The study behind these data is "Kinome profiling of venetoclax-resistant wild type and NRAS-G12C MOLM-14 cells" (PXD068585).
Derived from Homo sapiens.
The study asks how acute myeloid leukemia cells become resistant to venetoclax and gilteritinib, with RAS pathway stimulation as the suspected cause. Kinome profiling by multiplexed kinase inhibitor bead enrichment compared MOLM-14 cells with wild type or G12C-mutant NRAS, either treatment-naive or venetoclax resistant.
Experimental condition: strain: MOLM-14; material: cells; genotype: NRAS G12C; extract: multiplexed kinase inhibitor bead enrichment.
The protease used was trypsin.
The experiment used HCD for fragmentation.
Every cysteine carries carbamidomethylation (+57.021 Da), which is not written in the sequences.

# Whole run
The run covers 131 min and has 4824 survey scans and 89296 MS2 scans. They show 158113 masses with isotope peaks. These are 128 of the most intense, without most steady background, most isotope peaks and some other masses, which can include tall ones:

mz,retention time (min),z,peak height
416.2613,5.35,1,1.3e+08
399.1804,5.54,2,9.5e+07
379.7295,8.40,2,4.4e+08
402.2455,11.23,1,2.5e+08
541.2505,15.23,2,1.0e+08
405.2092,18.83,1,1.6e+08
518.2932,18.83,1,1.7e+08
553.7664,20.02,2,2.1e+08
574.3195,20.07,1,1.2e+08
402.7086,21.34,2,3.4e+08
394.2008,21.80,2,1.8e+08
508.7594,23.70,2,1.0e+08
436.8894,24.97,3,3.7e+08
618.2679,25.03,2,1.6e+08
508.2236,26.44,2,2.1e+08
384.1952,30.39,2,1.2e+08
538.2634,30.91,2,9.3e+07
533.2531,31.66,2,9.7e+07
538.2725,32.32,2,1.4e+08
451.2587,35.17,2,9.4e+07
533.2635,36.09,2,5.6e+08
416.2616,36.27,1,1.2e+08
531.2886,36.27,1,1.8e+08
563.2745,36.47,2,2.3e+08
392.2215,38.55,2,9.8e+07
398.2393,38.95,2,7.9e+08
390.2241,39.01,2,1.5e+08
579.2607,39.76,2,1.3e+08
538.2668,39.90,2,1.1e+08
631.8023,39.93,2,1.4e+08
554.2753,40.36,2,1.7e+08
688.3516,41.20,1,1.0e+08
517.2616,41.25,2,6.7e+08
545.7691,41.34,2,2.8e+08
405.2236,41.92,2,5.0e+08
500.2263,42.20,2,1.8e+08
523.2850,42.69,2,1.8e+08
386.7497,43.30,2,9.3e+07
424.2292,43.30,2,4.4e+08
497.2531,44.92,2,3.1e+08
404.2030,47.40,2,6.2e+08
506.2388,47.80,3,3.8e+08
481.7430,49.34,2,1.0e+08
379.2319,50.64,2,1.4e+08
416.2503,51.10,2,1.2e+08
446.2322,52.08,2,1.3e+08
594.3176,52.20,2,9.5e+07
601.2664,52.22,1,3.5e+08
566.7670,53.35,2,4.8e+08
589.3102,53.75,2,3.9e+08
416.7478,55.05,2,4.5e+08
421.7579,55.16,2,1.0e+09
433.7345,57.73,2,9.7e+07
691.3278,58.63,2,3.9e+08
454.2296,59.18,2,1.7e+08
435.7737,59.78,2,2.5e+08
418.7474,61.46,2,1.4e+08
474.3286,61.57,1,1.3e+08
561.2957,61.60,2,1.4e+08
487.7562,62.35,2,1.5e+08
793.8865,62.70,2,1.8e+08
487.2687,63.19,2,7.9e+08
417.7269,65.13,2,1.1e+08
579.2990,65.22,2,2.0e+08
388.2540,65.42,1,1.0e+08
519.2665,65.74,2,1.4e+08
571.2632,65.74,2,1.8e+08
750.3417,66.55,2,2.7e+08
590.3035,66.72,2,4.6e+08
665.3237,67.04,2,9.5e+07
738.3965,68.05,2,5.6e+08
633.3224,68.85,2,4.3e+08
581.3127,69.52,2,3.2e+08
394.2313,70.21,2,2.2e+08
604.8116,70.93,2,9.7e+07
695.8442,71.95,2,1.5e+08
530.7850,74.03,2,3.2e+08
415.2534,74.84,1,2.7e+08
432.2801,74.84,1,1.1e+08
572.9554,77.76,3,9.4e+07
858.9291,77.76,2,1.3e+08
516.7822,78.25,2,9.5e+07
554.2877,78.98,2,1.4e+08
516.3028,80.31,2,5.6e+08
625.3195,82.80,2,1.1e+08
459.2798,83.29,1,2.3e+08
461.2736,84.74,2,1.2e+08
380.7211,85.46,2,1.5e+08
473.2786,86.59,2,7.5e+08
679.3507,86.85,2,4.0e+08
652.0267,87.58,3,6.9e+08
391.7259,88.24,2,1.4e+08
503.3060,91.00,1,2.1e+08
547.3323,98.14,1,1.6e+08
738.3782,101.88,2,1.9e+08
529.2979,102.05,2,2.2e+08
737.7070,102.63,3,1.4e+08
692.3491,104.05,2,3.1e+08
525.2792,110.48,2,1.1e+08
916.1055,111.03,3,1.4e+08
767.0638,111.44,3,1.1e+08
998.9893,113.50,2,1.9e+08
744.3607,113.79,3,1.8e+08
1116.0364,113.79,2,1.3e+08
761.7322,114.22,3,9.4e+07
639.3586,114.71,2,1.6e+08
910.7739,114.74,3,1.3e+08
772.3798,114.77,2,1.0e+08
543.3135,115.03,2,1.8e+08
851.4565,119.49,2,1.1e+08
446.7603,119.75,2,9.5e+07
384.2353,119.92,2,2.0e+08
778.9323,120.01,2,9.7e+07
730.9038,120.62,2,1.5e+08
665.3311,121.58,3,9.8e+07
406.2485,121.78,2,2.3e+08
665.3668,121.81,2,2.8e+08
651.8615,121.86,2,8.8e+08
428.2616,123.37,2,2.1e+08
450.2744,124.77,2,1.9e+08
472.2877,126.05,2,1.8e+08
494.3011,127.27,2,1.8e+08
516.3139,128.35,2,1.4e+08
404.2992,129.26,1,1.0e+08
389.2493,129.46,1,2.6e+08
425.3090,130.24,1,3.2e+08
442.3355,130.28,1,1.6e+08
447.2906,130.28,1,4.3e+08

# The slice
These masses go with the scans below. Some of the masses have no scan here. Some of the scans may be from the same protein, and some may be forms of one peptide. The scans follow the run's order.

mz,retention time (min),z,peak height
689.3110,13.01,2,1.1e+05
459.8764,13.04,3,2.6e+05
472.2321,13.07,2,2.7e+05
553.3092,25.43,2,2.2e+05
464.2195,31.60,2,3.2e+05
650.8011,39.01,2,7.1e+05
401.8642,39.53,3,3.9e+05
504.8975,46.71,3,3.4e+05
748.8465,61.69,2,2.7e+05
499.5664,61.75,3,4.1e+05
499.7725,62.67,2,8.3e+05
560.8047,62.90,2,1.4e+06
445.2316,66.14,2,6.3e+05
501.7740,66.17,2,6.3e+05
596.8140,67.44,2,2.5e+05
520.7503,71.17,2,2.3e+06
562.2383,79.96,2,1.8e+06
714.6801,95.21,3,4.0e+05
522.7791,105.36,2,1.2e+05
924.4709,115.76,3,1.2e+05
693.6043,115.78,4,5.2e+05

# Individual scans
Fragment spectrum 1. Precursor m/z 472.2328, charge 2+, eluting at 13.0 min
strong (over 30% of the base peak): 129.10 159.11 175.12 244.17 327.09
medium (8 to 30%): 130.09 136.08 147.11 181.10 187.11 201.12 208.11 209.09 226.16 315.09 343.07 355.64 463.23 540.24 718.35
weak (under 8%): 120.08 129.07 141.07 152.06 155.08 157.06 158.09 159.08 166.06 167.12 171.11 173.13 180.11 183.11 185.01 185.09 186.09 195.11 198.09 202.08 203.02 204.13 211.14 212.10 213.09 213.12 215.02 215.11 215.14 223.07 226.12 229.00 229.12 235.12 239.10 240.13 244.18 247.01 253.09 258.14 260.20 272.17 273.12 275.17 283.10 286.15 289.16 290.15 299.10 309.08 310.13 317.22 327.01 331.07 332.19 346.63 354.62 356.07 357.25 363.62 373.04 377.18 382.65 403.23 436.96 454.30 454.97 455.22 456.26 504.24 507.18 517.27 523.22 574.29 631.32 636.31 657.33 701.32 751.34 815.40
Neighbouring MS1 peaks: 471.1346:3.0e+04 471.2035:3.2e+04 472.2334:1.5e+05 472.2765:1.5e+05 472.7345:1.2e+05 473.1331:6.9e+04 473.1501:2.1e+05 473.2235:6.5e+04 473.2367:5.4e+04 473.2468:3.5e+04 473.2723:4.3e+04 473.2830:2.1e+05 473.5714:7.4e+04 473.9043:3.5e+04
Best hit: QPSNNLDR 99%
Peak identities: 158.09 -> y1-NH3+ | 175.12 -> y1+ | 208.11 -> b2-H2O+ | 209.09 -> b2-NH3+ | 226.12 -> b2+ | 273.12 -> y2-NH3+ | 290.15 -> y2+ | 403.23 -> y3+ | 463.23 -> prec-H2O++ | 517.27 -> y4+ | 631.32 -> y5+ | 636.31 -> b6-H2O+ | 701.32 -> y6-NH3+ | 718.35 -> y6+ | 751.34 -> b7-H2O+ | 815.40 -> y7+

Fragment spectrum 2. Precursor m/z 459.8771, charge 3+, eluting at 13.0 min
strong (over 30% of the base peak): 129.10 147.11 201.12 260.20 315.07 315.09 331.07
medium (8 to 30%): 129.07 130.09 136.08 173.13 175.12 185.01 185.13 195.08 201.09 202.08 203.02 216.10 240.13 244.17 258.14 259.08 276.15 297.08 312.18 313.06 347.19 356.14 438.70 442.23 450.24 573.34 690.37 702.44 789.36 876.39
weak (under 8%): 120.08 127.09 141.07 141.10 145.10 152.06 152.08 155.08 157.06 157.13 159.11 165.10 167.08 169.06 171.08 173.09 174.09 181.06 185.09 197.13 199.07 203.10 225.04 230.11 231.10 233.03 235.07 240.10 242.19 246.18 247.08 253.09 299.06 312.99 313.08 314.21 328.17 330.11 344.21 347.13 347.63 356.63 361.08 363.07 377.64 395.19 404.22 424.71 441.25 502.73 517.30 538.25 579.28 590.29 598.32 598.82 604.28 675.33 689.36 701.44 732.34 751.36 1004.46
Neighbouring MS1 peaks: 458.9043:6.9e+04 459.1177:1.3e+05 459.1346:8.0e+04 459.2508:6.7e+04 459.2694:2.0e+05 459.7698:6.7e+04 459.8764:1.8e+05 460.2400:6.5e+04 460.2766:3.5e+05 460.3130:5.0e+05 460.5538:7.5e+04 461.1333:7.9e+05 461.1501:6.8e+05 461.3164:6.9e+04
Best hit: NSTAGASGGAYEHR 90%
Peak identities: 136.08 -> imm(Y) | 174.09 -> a2+ | 175.12 -> y1+ | 202.08 -> b2+ | 312.18 -> y2+ | 395.19 -> y7++ | 438.70 -> y8++ | 502.73 -> y10++ | 538.25 -> y11++ | 604.28 -> y4+ | 675.33 -> y5+ | 732.34 -> y6+ | 789.36 -> y7+ | 876.39 -> y8+ | 1004.46 -> y10+

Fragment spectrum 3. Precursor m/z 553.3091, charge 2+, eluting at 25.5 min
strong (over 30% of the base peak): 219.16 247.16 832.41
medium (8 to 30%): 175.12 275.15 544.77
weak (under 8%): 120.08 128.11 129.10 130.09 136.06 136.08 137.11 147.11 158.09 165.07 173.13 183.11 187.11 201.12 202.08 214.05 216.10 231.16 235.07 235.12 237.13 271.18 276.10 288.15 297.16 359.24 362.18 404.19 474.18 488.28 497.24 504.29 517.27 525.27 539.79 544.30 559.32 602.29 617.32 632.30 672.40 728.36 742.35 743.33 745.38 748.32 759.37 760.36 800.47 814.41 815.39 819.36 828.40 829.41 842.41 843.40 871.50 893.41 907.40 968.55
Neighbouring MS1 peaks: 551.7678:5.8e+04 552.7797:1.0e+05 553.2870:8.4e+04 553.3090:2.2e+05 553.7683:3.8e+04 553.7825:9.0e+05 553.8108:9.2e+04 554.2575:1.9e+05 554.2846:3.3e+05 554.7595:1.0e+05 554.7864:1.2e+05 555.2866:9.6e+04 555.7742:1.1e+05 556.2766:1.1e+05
Best hit: HPAQLANGGLK 90%
Peak identities: 129.10 -> y1-H2O+ | 130.09 -> y1-NH3+ | 147.11 -> y1+ | 235.12 -> b2+ | 288.15 -> b3-H2O+ | 488.28 -> y5+ | 544.30 -> prec-H2O++ | 559.32 -> y6+ | 672.40 -> y7+ | 800.47 -> y8+ | 828.40 -> b9-H2O+ | 871.50 -> y9+ | 968.55 -> y10+

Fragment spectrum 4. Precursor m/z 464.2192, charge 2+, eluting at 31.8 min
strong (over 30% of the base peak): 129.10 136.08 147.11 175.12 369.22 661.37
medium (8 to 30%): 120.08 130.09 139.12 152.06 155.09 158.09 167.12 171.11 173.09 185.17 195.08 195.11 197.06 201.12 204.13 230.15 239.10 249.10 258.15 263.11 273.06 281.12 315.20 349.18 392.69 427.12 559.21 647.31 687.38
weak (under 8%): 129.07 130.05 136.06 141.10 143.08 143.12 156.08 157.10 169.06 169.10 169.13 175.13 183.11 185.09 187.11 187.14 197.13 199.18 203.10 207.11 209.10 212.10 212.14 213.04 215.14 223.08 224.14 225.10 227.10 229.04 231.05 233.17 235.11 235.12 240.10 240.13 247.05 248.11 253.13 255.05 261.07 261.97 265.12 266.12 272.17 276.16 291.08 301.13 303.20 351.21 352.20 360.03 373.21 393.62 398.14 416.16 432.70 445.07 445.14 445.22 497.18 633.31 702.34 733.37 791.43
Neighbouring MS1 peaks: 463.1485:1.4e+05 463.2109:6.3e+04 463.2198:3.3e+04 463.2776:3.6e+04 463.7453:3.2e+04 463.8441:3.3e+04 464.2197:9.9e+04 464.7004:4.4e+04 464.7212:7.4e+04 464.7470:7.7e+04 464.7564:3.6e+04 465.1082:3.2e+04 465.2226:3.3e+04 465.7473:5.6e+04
Best hit: [Acetyl]-THYDPPR 90%
Peak identities: 136.08 -> imm(Y) | 158.09 -> y1-NH3+ | 175.12 -> y1+ | 253.13 -> a2+ | 263.11 -> b2-H2O+ | 272.17 -> y2+ | 281.12 -> b2+ | 351.21 -> y3-H2O+ | 352.20 -> y3-NH3+ | 369.22 -> y3+ | 392.69 -> y6++ | 416.16 -> HYD internal | 559.21 -> b4+ | 647.31 -> y5+

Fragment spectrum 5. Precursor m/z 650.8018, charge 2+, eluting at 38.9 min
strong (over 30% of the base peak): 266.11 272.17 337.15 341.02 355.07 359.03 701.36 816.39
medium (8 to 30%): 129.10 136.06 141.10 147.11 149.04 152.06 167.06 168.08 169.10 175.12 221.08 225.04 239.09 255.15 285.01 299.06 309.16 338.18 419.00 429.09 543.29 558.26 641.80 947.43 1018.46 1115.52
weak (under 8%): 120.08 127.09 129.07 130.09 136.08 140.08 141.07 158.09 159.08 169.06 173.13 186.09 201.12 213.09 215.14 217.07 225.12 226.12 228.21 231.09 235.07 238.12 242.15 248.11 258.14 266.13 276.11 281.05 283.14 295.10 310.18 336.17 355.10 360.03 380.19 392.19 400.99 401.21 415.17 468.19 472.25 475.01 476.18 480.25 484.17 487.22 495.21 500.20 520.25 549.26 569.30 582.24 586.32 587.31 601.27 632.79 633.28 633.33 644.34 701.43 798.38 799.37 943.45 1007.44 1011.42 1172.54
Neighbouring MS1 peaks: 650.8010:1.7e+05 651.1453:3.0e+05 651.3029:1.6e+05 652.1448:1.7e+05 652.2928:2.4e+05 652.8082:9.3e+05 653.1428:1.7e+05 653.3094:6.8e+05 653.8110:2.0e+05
Best hit: QGPAMDGTAAEPR 99%
Peak identities: 141.07 -> GT-H2O internal | 141.10 -> PA-CO internal | 158.09 -> a2+ | 159.08 -> GT internal | 168.08 -> b2-H2O+ | 169.06 -> b2-NH3+ | 169.10 -> PA internal | 175.12 -> y1+ | 186.09 -> b2+ | 226.12 -> GPA internal | 255.15 -> a3+ | 266.11 -> b3-NH3+ | 272.17 -> y2+ | 283.14 -> b3+ | 336.17 -> b4-H2O+ | 337.15 -> b4-NH3+ | 401.21 -> y3+ | 415.17 -> PAMD internal | 468.19 -> b5-NH3+ | 472.25 -> y4+ | 543.29 -> y5+ | 549.26 -> y11-H2O++ | 558.26 -> y11++ | 582.24 -> b6-H2O+ | 641.80 -> prec-H2O++ | 644.34 -> y6+ | 701.36 -> y7+ | 798.38 -> y8-H2O+ | 799.37 -> y8-NH3+ | 816.39 -> y8+ | 947.43 -> y9+ | 1011.42 -> b11-H2O+ | 1018.46 -> y10+ | 1115.52 -> y11+ | 1172.54 -> y12+

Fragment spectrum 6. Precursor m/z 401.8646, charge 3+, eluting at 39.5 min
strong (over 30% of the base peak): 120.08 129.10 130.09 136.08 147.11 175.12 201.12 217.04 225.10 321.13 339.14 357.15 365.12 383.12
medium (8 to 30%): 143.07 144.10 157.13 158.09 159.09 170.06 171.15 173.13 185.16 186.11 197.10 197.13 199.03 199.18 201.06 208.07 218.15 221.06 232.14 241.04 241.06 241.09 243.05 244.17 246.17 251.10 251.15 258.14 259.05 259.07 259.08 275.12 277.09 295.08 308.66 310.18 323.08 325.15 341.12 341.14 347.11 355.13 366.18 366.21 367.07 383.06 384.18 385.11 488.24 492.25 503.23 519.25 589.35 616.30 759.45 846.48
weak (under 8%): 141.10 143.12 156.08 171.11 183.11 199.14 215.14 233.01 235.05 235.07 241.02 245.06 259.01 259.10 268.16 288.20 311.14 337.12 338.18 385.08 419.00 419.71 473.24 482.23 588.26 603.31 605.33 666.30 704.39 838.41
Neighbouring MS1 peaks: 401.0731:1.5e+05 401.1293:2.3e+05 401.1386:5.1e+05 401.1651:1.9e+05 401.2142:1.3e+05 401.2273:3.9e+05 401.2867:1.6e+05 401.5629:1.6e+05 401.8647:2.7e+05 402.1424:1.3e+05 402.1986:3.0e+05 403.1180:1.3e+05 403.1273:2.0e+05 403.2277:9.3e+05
Best hit: DIHHIDYYK 99%
Peak identities: 129.10 -> y1-H2O+ | 130.09 -> y1-NH3+ | 136.08 -> imm(Y) | 147.11 -> y1+ | 201.12 -> a2+ | 310.18 -> y2+ | 338.18 -> a3+ | 366.18 -> b3+ | 419.71 -> y6++ | 473.24 -> y3+ | 488.24 -> y7++ | 503.23 -> b4+ | 588.26 -> y4+ | 838.41 -> y6+

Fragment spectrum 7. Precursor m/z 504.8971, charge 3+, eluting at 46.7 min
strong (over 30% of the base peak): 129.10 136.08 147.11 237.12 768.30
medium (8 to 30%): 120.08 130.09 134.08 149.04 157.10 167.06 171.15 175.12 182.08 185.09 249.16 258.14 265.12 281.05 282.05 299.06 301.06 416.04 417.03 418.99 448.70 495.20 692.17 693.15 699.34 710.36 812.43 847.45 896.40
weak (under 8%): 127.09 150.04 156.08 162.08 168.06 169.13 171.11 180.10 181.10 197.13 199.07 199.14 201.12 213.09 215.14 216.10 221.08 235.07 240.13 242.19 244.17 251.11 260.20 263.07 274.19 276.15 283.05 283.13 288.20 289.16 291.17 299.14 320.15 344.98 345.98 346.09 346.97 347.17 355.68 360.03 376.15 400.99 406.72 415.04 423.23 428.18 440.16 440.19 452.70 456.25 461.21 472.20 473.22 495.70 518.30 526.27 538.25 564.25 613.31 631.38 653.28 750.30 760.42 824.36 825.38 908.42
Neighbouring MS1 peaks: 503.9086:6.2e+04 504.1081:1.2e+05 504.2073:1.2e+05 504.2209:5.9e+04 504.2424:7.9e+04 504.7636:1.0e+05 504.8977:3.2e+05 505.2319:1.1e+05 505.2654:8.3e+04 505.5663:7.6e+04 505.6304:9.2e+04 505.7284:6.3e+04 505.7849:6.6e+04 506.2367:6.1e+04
Best hit: TYYLM[Oxidation]DPSGNAHK 99%
Peak identities: 129.10 -> y1-H2O+ | 130.09 -> y1-NH3+ | 136.08 -> imm(Y) | 147.11 -> y1+ | 237.12 -> a2+ | 265.12 -> b2+ | 347.17 -> y7-NH3++ | 355.68 -> y7++ | 376.15 -> LM[Oxidation]D internal | 428.18 -> b3+ | 526.27 -> y5+ | 564.25 -> PSGNAH internal | 613.31 -> y6+ | 710.36 -> y7+ | 825.38 -> y8+ | 908.42 -> y9-CH4SO+

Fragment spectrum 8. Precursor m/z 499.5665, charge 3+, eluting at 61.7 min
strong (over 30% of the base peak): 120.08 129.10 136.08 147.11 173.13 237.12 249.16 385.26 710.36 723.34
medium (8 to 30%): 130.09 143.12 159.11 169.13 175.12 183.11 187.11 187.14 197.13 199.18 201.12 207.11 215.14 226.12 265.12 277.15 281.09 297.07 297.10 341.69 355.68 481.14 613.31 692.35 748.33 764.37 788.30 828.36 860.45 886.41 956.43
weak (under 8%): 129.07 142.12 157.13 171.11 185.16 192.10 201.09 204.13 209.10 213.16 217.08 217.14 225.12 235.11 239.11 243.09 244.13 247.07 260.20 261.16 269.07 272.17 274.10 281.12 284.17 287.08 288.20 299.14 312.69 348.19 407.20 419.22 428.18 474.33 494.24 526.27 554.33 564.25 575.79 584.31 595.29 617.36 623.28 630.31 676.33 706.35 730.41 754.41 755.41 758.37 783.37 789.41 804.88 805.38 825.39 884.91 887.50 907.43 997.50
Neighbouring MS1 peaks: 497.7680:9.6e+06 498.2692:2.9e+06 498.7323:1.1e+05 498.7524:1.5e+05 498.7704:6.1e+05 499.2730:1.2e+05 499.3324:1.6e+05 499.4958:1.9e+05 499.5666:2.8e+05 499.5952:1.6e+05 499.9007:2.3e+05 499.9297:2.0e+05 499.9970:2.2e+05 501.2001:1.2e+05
Against scan 7, this peptide measures about 15.99 Da lighter. The peaks in common include scan 7's b2+, b3+, y1+, y5+, y6+, y7+, y7++ and y8+.
Best hit: TYYLMDPSGNAHK 99%
Peak identities: 129.10 -> y1-H2O+ | 130.09 -> y1-NH3+ | 136.08 -> imm(Y) | 147.11 -> y1+ | 237.12 -> a2+ | 265.12 -> b2+ | 284.17 -> y2+ | 355.68 -> y7++ | 428.18 -> b3+ | 526.27 -> y5+ | 564.25 -> PSGNAH internal | 613.31 -> y6+ | 692.35 -> y7-H2O+ | 710.36 -> y7+ | 825.39 -> y8+ | 956.43 -> y9+
Apparently also in the isolation window: ITDGLHALQEASNK [z=3] - 215.14 -> b2+ | 261.16 -> y2+ | 348.19 -> y3+ | 419.22 -> y4+ | 676.33 -> y6+ | 789.41 -> y7+ | 860.45 -> y8+ | 997.50 -> y9+

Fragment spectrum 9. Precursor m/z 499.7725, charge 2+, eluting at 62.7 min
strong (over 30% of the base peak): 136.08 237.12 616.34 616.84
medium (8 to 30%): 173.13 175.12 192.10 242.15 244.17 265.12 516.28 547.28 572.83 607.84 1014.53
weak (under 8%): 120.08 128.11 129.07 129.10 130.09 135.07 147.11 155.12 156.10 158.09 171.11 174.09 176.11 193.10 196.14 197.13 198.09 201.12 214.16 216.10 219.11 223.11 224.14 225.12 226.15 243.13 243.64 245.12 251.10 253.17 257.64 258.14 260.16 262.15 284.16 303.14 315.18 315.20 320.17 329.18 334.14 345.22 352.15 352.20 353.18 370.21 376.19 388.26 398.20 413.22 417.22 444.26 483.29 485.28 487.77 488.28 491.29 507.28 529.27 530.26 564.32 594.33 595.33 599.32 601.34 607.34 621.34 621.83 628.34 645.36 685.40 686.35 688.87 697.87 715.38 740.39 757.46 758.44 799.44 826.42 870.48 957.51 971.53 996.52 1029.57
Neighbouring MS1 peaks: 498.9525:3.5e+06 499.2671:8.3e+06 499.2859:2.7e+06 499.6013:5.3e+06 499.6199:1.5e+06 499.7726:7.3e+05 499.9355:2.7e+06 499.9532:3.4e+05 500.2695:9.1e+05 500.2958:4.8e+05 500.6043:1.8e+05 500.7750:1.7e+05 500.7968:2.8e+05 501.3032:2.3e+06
Best hit: [Acetyl]-IQNGAQGIR 40%
Peak identities: 128.11 -> a1+ | 156.10 -> b1+ | 158.09 -> y1-NH3+ | 175.12 -> y1+ | 284.16 -> b2+ | 345.22 -> y3+ | 370.21 -> a3+ | 398.20 -> b3+ | 601.34 -> y6+ | 715.38 -> y7+ | 826.42 -> y8-NH3+

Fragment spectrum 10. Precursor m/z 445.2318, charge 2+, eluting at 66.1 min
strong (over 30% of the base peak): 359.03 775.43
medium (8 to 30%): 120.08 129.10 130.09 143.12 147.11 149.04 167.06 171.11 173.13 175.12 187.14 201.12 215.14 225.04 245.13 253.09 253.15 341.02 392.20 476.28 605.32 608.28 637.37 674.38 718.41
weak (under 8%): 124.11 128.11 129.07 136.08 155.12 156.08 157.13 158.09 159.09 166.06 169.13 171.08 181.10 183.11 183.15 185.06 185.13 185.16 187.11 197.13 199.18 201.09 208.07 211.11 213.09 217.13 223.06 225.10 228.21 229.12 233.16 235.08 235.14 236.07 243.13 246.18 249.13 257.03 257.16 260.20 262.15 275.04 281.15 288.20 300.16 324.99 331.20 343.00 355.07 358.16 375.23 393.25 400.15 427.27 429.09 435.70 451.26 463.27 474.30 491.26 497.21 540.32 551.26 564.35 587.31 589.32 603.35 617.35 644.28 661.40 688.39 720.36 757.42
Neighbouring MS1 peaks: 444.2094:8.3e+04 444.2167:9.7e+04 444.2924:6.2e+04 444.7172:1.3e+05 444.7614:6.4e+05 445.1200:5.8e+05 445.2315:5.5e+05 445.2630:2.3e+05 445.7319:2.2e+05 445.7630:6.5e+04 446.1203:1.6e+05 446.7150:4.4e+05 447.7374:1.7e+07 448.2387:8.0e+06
Best hit: DHPFFVK 75%
Peak identities: 120.08 -> imm(F) | 129.10 -> y1-H2O+ | 130.09 -> y1-NH3+ | 147.11 -> y1+ | 225.10 -> a2+ | 235.08 -> b2-H2O+ | 246.18 -> y2+ | 253.09 -> b2+ | 262.15 -> y4-NH3++ | 393.25 -> y3+ | 497.21 -> b4+ | 540.32 -> y4+ | 637.37 -> y5+ | 644.28 -> b5+

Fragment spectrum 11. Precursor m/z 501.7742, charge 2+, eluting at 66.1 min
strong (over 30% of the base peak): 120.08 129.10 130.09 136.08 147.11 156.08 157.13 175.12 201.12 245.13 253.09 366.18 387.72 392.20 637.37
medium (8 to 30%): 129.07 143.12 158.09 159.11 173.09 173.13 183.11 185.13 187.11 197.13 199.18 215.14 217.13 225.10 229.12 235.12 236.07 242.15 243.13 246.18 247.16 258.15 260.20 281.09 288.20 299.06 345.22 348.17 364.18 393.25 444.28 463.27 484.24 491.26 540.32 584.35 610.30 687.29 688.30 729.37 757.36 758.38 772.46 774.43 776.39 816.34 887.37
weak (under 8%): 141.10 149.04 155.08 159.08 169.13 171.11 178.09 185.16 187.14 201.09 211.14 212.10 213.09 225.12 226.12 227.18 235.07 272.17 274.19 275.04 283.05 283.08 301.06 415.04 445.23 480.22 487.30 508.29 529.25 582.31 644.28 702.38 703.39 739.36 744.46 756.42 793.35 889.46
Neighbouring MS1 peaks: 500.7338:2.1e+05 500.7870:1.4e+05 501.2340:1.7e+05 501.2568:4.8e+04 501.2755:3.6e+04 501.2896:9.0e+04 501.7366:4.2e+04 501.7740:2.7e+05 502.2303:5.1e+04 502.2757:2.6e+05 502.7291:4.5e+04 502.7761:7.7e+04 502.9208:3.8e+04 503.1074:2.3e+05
Best hit: LDHPFFVK 99%
Peak identities: 120.08 -> imm(F) | 129.10 -> y1-H2O+ | 130.09 -> y1-NH3+ | 147.11 -> y1+ | 201.12 -> a2+ | 229.12 -> b2+ | 246.18 -> y2+ | 348.17 -> b3-H2O+ | 366.18 -> b3+ | 387.72 -> y6++ | 392.20 -> PFF internal | 393.25 -> y3+ | 445.23 -> y7++ | 491.26 -> PFFV internal | 529.25 -> HPFF internal | 540.32 -> y4+ | 610.30 -> b5+ | 637.37 -> y5+ | 729.37 -> a6+ | 739.36 -> b6-H2O+ | 757.36 -> b6+ | 774.43 -> y6+ | 889.46 -> y7+

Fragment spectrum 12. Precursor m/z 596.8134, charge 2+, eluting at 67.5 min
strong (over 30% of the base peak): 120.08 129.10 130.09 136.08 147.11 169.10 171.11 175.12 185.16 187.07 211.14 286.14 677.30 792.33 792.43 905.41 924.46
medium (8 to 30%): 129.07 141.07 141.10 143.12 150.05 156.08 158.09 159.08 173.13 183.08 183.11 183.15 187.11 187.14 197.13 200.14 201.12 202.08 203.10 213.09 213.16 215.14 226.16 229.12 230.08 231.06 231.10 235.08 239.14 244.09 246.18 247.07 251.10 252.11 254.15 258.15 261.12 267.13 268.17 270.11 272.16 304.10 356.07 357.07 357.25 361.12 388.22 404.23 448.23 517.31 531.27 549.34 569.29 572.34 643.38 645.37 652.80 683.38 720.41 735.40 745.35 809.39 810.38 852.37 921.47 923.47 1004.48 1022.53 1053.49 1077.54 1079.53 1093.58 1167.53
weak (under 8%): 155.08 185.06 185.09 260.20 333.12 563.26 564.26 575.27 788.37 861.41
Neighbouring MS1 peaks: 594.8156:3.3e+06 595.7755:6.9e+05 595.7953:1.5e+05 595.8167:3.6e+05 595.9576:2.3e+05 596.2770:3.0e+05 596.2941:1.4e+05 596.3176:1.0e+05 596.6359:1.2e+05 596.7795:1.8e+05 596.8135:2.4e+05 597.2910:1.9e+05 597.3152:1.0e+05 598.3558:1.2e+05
Best hit: LGTEGGEGFVVK 99%
Peak identities: 120.08 -> imm(F) | 129.10 -> y1-H2O+ | 130.09 -> y1-NH3+ | 143.12 -> a2+ | 147.11 -> y1+ | 171.11 -> b2+ | 246.18 -> y2+ | 254.15 -> b3-H2O+ | 272.16 -> b3+ | 531.27 -> y11-H2O++ | 549.34 -> y5+ | 735.40 -> y7+ | 792.43 -> y8+ | 921.47 -> y9+ | 1079.53 -> y11+

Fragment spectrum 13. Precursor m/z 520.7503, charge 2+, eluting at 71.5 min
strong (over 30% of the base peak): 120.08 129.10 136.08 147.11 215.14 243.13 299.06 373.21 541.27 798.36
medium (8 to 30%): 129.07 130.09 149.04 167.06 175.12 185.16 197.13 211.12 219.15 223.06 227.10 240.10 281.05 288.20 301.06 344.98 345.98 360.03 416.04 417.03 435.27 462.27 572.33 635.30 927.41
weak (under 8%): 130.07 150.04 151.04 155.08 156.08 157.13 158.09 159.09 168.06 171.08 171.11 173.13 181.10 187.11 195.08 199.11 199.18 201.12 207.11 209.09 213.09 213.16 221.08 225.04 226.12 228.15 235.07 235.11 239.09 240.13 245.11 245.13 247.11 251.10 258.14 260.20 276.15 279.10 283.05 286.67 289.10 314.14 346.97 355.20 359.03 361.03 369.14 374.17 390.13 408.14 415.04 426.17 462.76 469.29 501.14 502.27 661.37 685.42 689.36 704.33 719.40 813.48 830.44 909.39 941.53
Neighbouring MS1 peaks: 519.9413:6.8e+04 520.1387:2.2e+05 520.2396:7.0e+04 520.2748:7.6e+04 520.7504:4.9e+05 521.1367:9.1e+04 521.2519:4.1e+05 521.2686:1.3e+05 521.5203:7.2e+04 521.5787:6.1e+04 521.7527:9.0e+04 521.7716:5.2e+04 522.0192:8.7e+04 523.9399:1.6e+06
Best hit: LEYDFPEK 99%
Peak identities: 120.08 -> imm(F) | 129.10 -> y1-H2O+ | 130.09 -> y1-NH3+ | 136.08 -> imm(Y) | 147.11 -> y1+ | 199.11 -> PE-CO internal | 209.09 -> PE-H2O internal | 215.14 -> a2+ | 227.10 -> PE internal | 243.13 -> b2+ | 245.13 -> FP internal | 251.10 -> YD-CO internal | 258.14 -> y2-H2O+ | 276.15 -> y2+ | 279.10 -> YD internal | 355.20 -> y3-H2O+ | 373.21 -> y3+ | 374.17 -> FPE internal | 390.13 -> EYD-H2O internal | 408.14 -> EYD internal | 426.17 -> YDF internal | 502.27 -> y4-H2O+ | 635.30 -> y5+ | 798.36 -> y6+ | 909.39 -> y7-H2O+ | 927.41 -> y7+

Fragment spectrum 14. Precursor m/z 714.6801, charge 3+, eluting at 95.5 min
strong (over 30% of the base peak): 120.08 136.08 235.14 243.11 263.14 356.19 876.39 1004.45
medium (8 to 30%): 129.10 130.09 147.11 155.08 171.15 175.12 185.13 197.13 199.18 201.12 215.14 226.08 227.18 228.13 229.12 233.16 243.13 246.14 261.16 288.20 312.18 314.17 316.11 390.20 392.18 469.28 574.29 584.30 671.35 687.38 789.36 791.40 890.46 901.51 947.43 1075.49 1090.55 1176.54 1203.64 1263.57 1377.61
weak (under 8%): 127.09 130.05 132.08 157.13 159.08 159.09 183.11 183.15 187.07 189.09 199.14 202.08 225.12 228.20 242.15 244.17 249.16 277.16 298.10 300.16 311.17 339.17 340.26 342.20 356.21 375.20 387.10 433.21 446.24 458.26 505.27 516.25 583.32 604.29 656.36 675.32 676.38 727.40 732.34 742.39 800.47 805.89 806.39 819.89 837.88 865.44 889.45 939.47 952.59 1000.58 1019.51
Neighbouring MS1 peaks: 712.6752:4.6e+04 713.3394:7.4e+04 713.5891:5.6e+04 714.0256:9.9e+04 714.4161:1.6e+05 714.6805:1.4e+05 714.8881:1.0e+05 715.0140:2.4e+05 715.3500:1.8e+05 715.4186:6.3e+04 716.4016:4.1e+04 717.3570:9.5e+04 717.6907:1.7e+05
Relative to scan 2, the neutral mass is about 764.41 Da heavier. Recurring here: that scan's y1+, y2+, y4+, y5+, y6+, y7+, y8+ and y10+.
Best hit: YVELFLNSTAGASGGAYEHR 99%
Peak identities: 120.08 -> imm(F) | 136.08 -> imm(Y) | 175.12 -> y1+ | 202.08 -> SGG internal | 235.14 -> a2+ | 263.14 -> b2+ | 312.18 -> y2+ | 342.20 -> VEL internal | 375.20 -> FLN internal | 390.20 -> ELF internal | 392.18 -> b3+ | 505.27 -> b4+ | 604.29 -> y4+ | 675.32 -> y5+ | 732.34 -> y6+ | 789.36 -> y7+ | 876.39 -> y8+ | 947.43 -> y9+ | 1004.45 -> y10+ | 1075.49 -> y11+ | 1176.54 -> y12+ | 1263.57 -> y13+ | 1377.61 -> y14+

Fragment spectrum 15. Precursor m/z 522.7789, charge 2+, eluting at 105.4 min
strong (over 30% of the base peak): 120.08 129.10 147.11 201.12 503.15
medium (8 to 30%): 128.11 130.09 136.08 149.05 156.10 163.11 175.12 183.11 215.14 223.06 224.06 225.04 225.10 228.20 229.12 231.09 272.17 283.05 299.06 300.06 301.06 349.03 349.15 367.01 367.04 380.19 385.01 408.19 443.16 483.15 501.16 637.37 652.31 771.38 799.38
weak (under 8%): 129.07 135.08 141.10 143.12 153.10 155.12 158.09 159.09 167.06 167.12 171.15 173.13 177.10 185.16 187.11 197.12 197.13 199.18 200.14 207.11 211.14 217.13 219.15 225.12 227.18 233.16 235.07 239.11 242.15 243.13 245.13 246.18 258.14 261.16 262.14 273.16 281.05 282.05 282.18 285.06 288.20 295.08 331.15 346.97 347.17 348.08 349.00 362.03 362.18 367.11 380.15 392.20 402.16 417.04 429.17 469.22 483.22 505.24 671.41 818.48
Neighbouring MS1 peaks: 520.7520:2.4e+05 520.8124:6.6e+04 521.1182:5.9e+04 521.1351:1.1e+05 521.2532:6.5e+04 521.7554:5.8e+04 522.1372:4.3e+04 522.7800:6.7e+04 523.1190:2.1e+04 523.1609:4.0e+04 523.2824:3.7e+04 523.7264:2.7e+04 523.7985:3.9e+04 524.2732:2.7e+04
Against scan 11, this peptide measures about 42.01 Da heavier. Shared peaks include scan 11's y1+, y2+ and y5+. Moved by the same mass: that scan's b3+ to 408.19, b5+ to 652.31, b6+ to 799.38.
Best hit: [Acetyl]-LDHPFFVK 70%
Peak identities: 120.08 -> imm(F) | 128.11 -> a1+ | 129.10 -> y1-H2O+ | 130.09 -> y1-NH3+ | 147.11 -> y1+ | 156.10 -> b1+ | 243.13 -> a2+ | 246.18 -> y2+ | 380.19 -> a3+ | 392.20 -> PFF internal | 408.19 -> b3+ | 505.24 -> b4+ | 637.37 -> y5+ | 652.31 -> b5+ | 771.38 -> a6+ | 799.38 -> b6+

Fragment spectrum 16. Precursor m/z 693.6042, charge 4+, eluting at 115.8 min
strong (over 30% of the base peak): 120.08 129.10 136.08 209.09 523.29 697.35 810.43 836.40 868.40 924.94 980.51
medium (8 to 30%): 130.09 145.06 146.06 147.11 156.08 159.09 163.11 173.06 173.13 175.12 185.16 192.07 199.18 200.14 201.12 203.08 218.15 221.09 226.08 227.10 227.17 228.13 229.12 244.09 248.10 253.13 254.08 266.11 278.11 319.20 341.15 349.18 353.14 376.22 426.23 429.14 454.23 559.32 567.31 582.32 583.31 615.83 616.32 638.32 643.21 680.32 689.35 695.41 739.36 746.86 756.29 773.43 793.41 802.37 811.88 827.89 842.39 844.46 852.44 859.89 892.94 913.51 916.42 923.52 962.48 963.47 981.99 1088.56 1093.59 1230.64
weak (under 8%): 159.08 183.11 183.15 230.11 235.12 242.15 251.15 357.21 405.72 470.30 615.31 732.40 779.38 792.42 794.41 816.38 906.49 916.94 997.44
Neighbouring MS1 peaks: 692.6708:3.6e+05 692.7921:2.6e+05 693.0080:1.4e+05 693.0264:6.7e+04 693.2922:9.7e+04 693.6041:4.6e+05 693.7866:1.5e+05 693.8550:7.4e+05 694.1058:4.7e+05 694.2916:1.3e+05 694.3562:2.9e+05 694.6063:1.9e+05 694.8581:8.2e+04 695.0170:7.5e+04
Best hit: DLKPENILLNEDM[Oxidation]HIQITDFGTAK 99%
Peak identities: 120.08 -> imm(F) | 129.10 -> y1-H2O+ | 130.09 -> y1-NH3+ | 147.11 -> y1+ | 159.08 -> GT internal | 199.18 -> IL-CO internal | 200.14 -> y2-H2O+ | 201.12 -> a2+ | 209.09 -> PE-H2O internal | 218.15 -> y2+ | 226.08 -> EN-H2O internal | 227.10 -> PE internal | 227.17 -> IL internal | 228.13 -> NI internal | 229.12 -> b2+ | 230.11 -> GTA internal | 242.15 -> IQ internal | 244.09 -> EN internal | 251.15 -> HI internal | 319.20 -> y3+ | 341.15 -> PEN internal | 349.18 -> b6++ | 357.21 -> b3+ | 376.22 -> y4+ | 405.72 -> b7++ | 454.23 -> PENI internal | 523.29 -> y5+ | 567.31 -> b10-NH3++ | 583.31 -> b5+ | 615.83 -> y11++ | 638.32 -> y6+ | 680.32 -> b6-NH3+ | 689.35 -> y12++ | 697.35 -> b6+ | 739.36 -> y7+ | 746.86 -> y13++ | 792.42 -> b7-H2O+ | 793.41 -> b7-NH3+ | 802.37 -> y14-H2O++ | 810.43 -> b7+ | 836.40 -> y15-CH4SO++ | 852.44 -> y8+ | 859.89 -> y15-NH3++ | 868.40 -> y15++ | 892.94 -> y16-CH4SO++ | 906.49 -> b8-NH3+ | 916.42 -> y16-NH3++ | 923.52 -> b8+ | 924.94 -> y16++ | 963.47 -> y9-NH3+ | 980.51 -> y9+ | 1093.59 -> y10+ | 1230.64 -> y11+

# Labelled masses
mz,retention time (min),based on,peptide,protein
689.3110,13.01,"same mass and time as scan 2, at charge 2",NSTAGASGGAYEHR,HNRNPH1
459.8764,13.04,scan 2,NSTAGASGGAYEHR,HNRNPH1
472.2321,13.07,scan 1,QPSNNLDR,PRKCA
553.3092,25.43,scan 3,HPAQLANGGLK,FGFR1
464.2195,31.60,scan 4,[Acetyl]-THYDPPR,HNRNPH1 (or a close relative)
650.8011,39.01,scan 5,QGPAMDGTAAEPR,PDPK1 (or a close relative)
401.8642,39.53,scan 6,DIHHIDYYK,FGFR1
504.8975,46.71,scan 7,TYYLM[Oxidation]DPSGNAHK,PDPK1
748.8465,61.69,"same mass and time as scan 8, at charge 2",TYYLMDPSGNAHK,PDPK1
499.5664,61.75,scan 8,TYYLMDPSGNAHK,PDPK1
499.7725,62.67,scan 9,[Acetyl]-IQNGAQGIR (only a guess),"HNRNPH1, if the peptide is right"
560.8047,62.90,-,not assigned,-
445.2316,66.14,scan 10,DHPFFVK (uncertain),"PDPK1 (or a close relative), if the peptide is right"
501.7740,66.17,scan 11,LDHPFFVK,PDPK1 (or a close relative)
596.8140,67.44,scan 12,LGTEGGEGFVVK,HNRNPH1
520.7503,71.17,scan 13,LEYDFPEK,PDPK1 (or a close relative)
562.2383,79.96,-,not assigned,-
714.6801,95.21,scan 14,YVELFLNSTAGASGGAYEHR,HNRNPH1
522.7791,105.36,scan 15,[Acetyl]-LDHPFFVK (uncertain),"PDPK1 (or a close relative), if the peptide is right"
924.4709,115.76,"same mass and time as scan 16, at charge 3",DLKPENILLNEDM[Oxidation]HIQITDFGTAK,PDPK1
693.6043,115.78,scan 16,DLKPENILLNEDM[Oxidation]HIQITDFGTAK,PDPK1

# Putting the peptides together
- Scans 2, 4, 12 and 14: 4 peptides of Heterogeneous nuclear ribonucleoprotein H (HNRNPH1, P31943). These scans cover residues 3-14, 193-199 and 356-375 of its 449 residues. 1 of the peptides could also come from a close relative. Scan 9 may belong here too.
- Scans 3 and 6: 2 peptides of Fibroblast growth factor receptor 1 (FGFR1, P11362). These scans cover residues 647-655 and 810-820 of its 822 residues.
- Scans 5, 7, 8, 11, 13 and 16: 5 peptides of 3-phosphoinositide-dependent protein kinase 1 (PDPK1, O15530). These scans cover residues 47-59, 137-144, 205-228, 297-304 and 522-534 of its 556 residues. 3 of the peptides could also come from a close relative. Scans 10 and 15 may belong here too.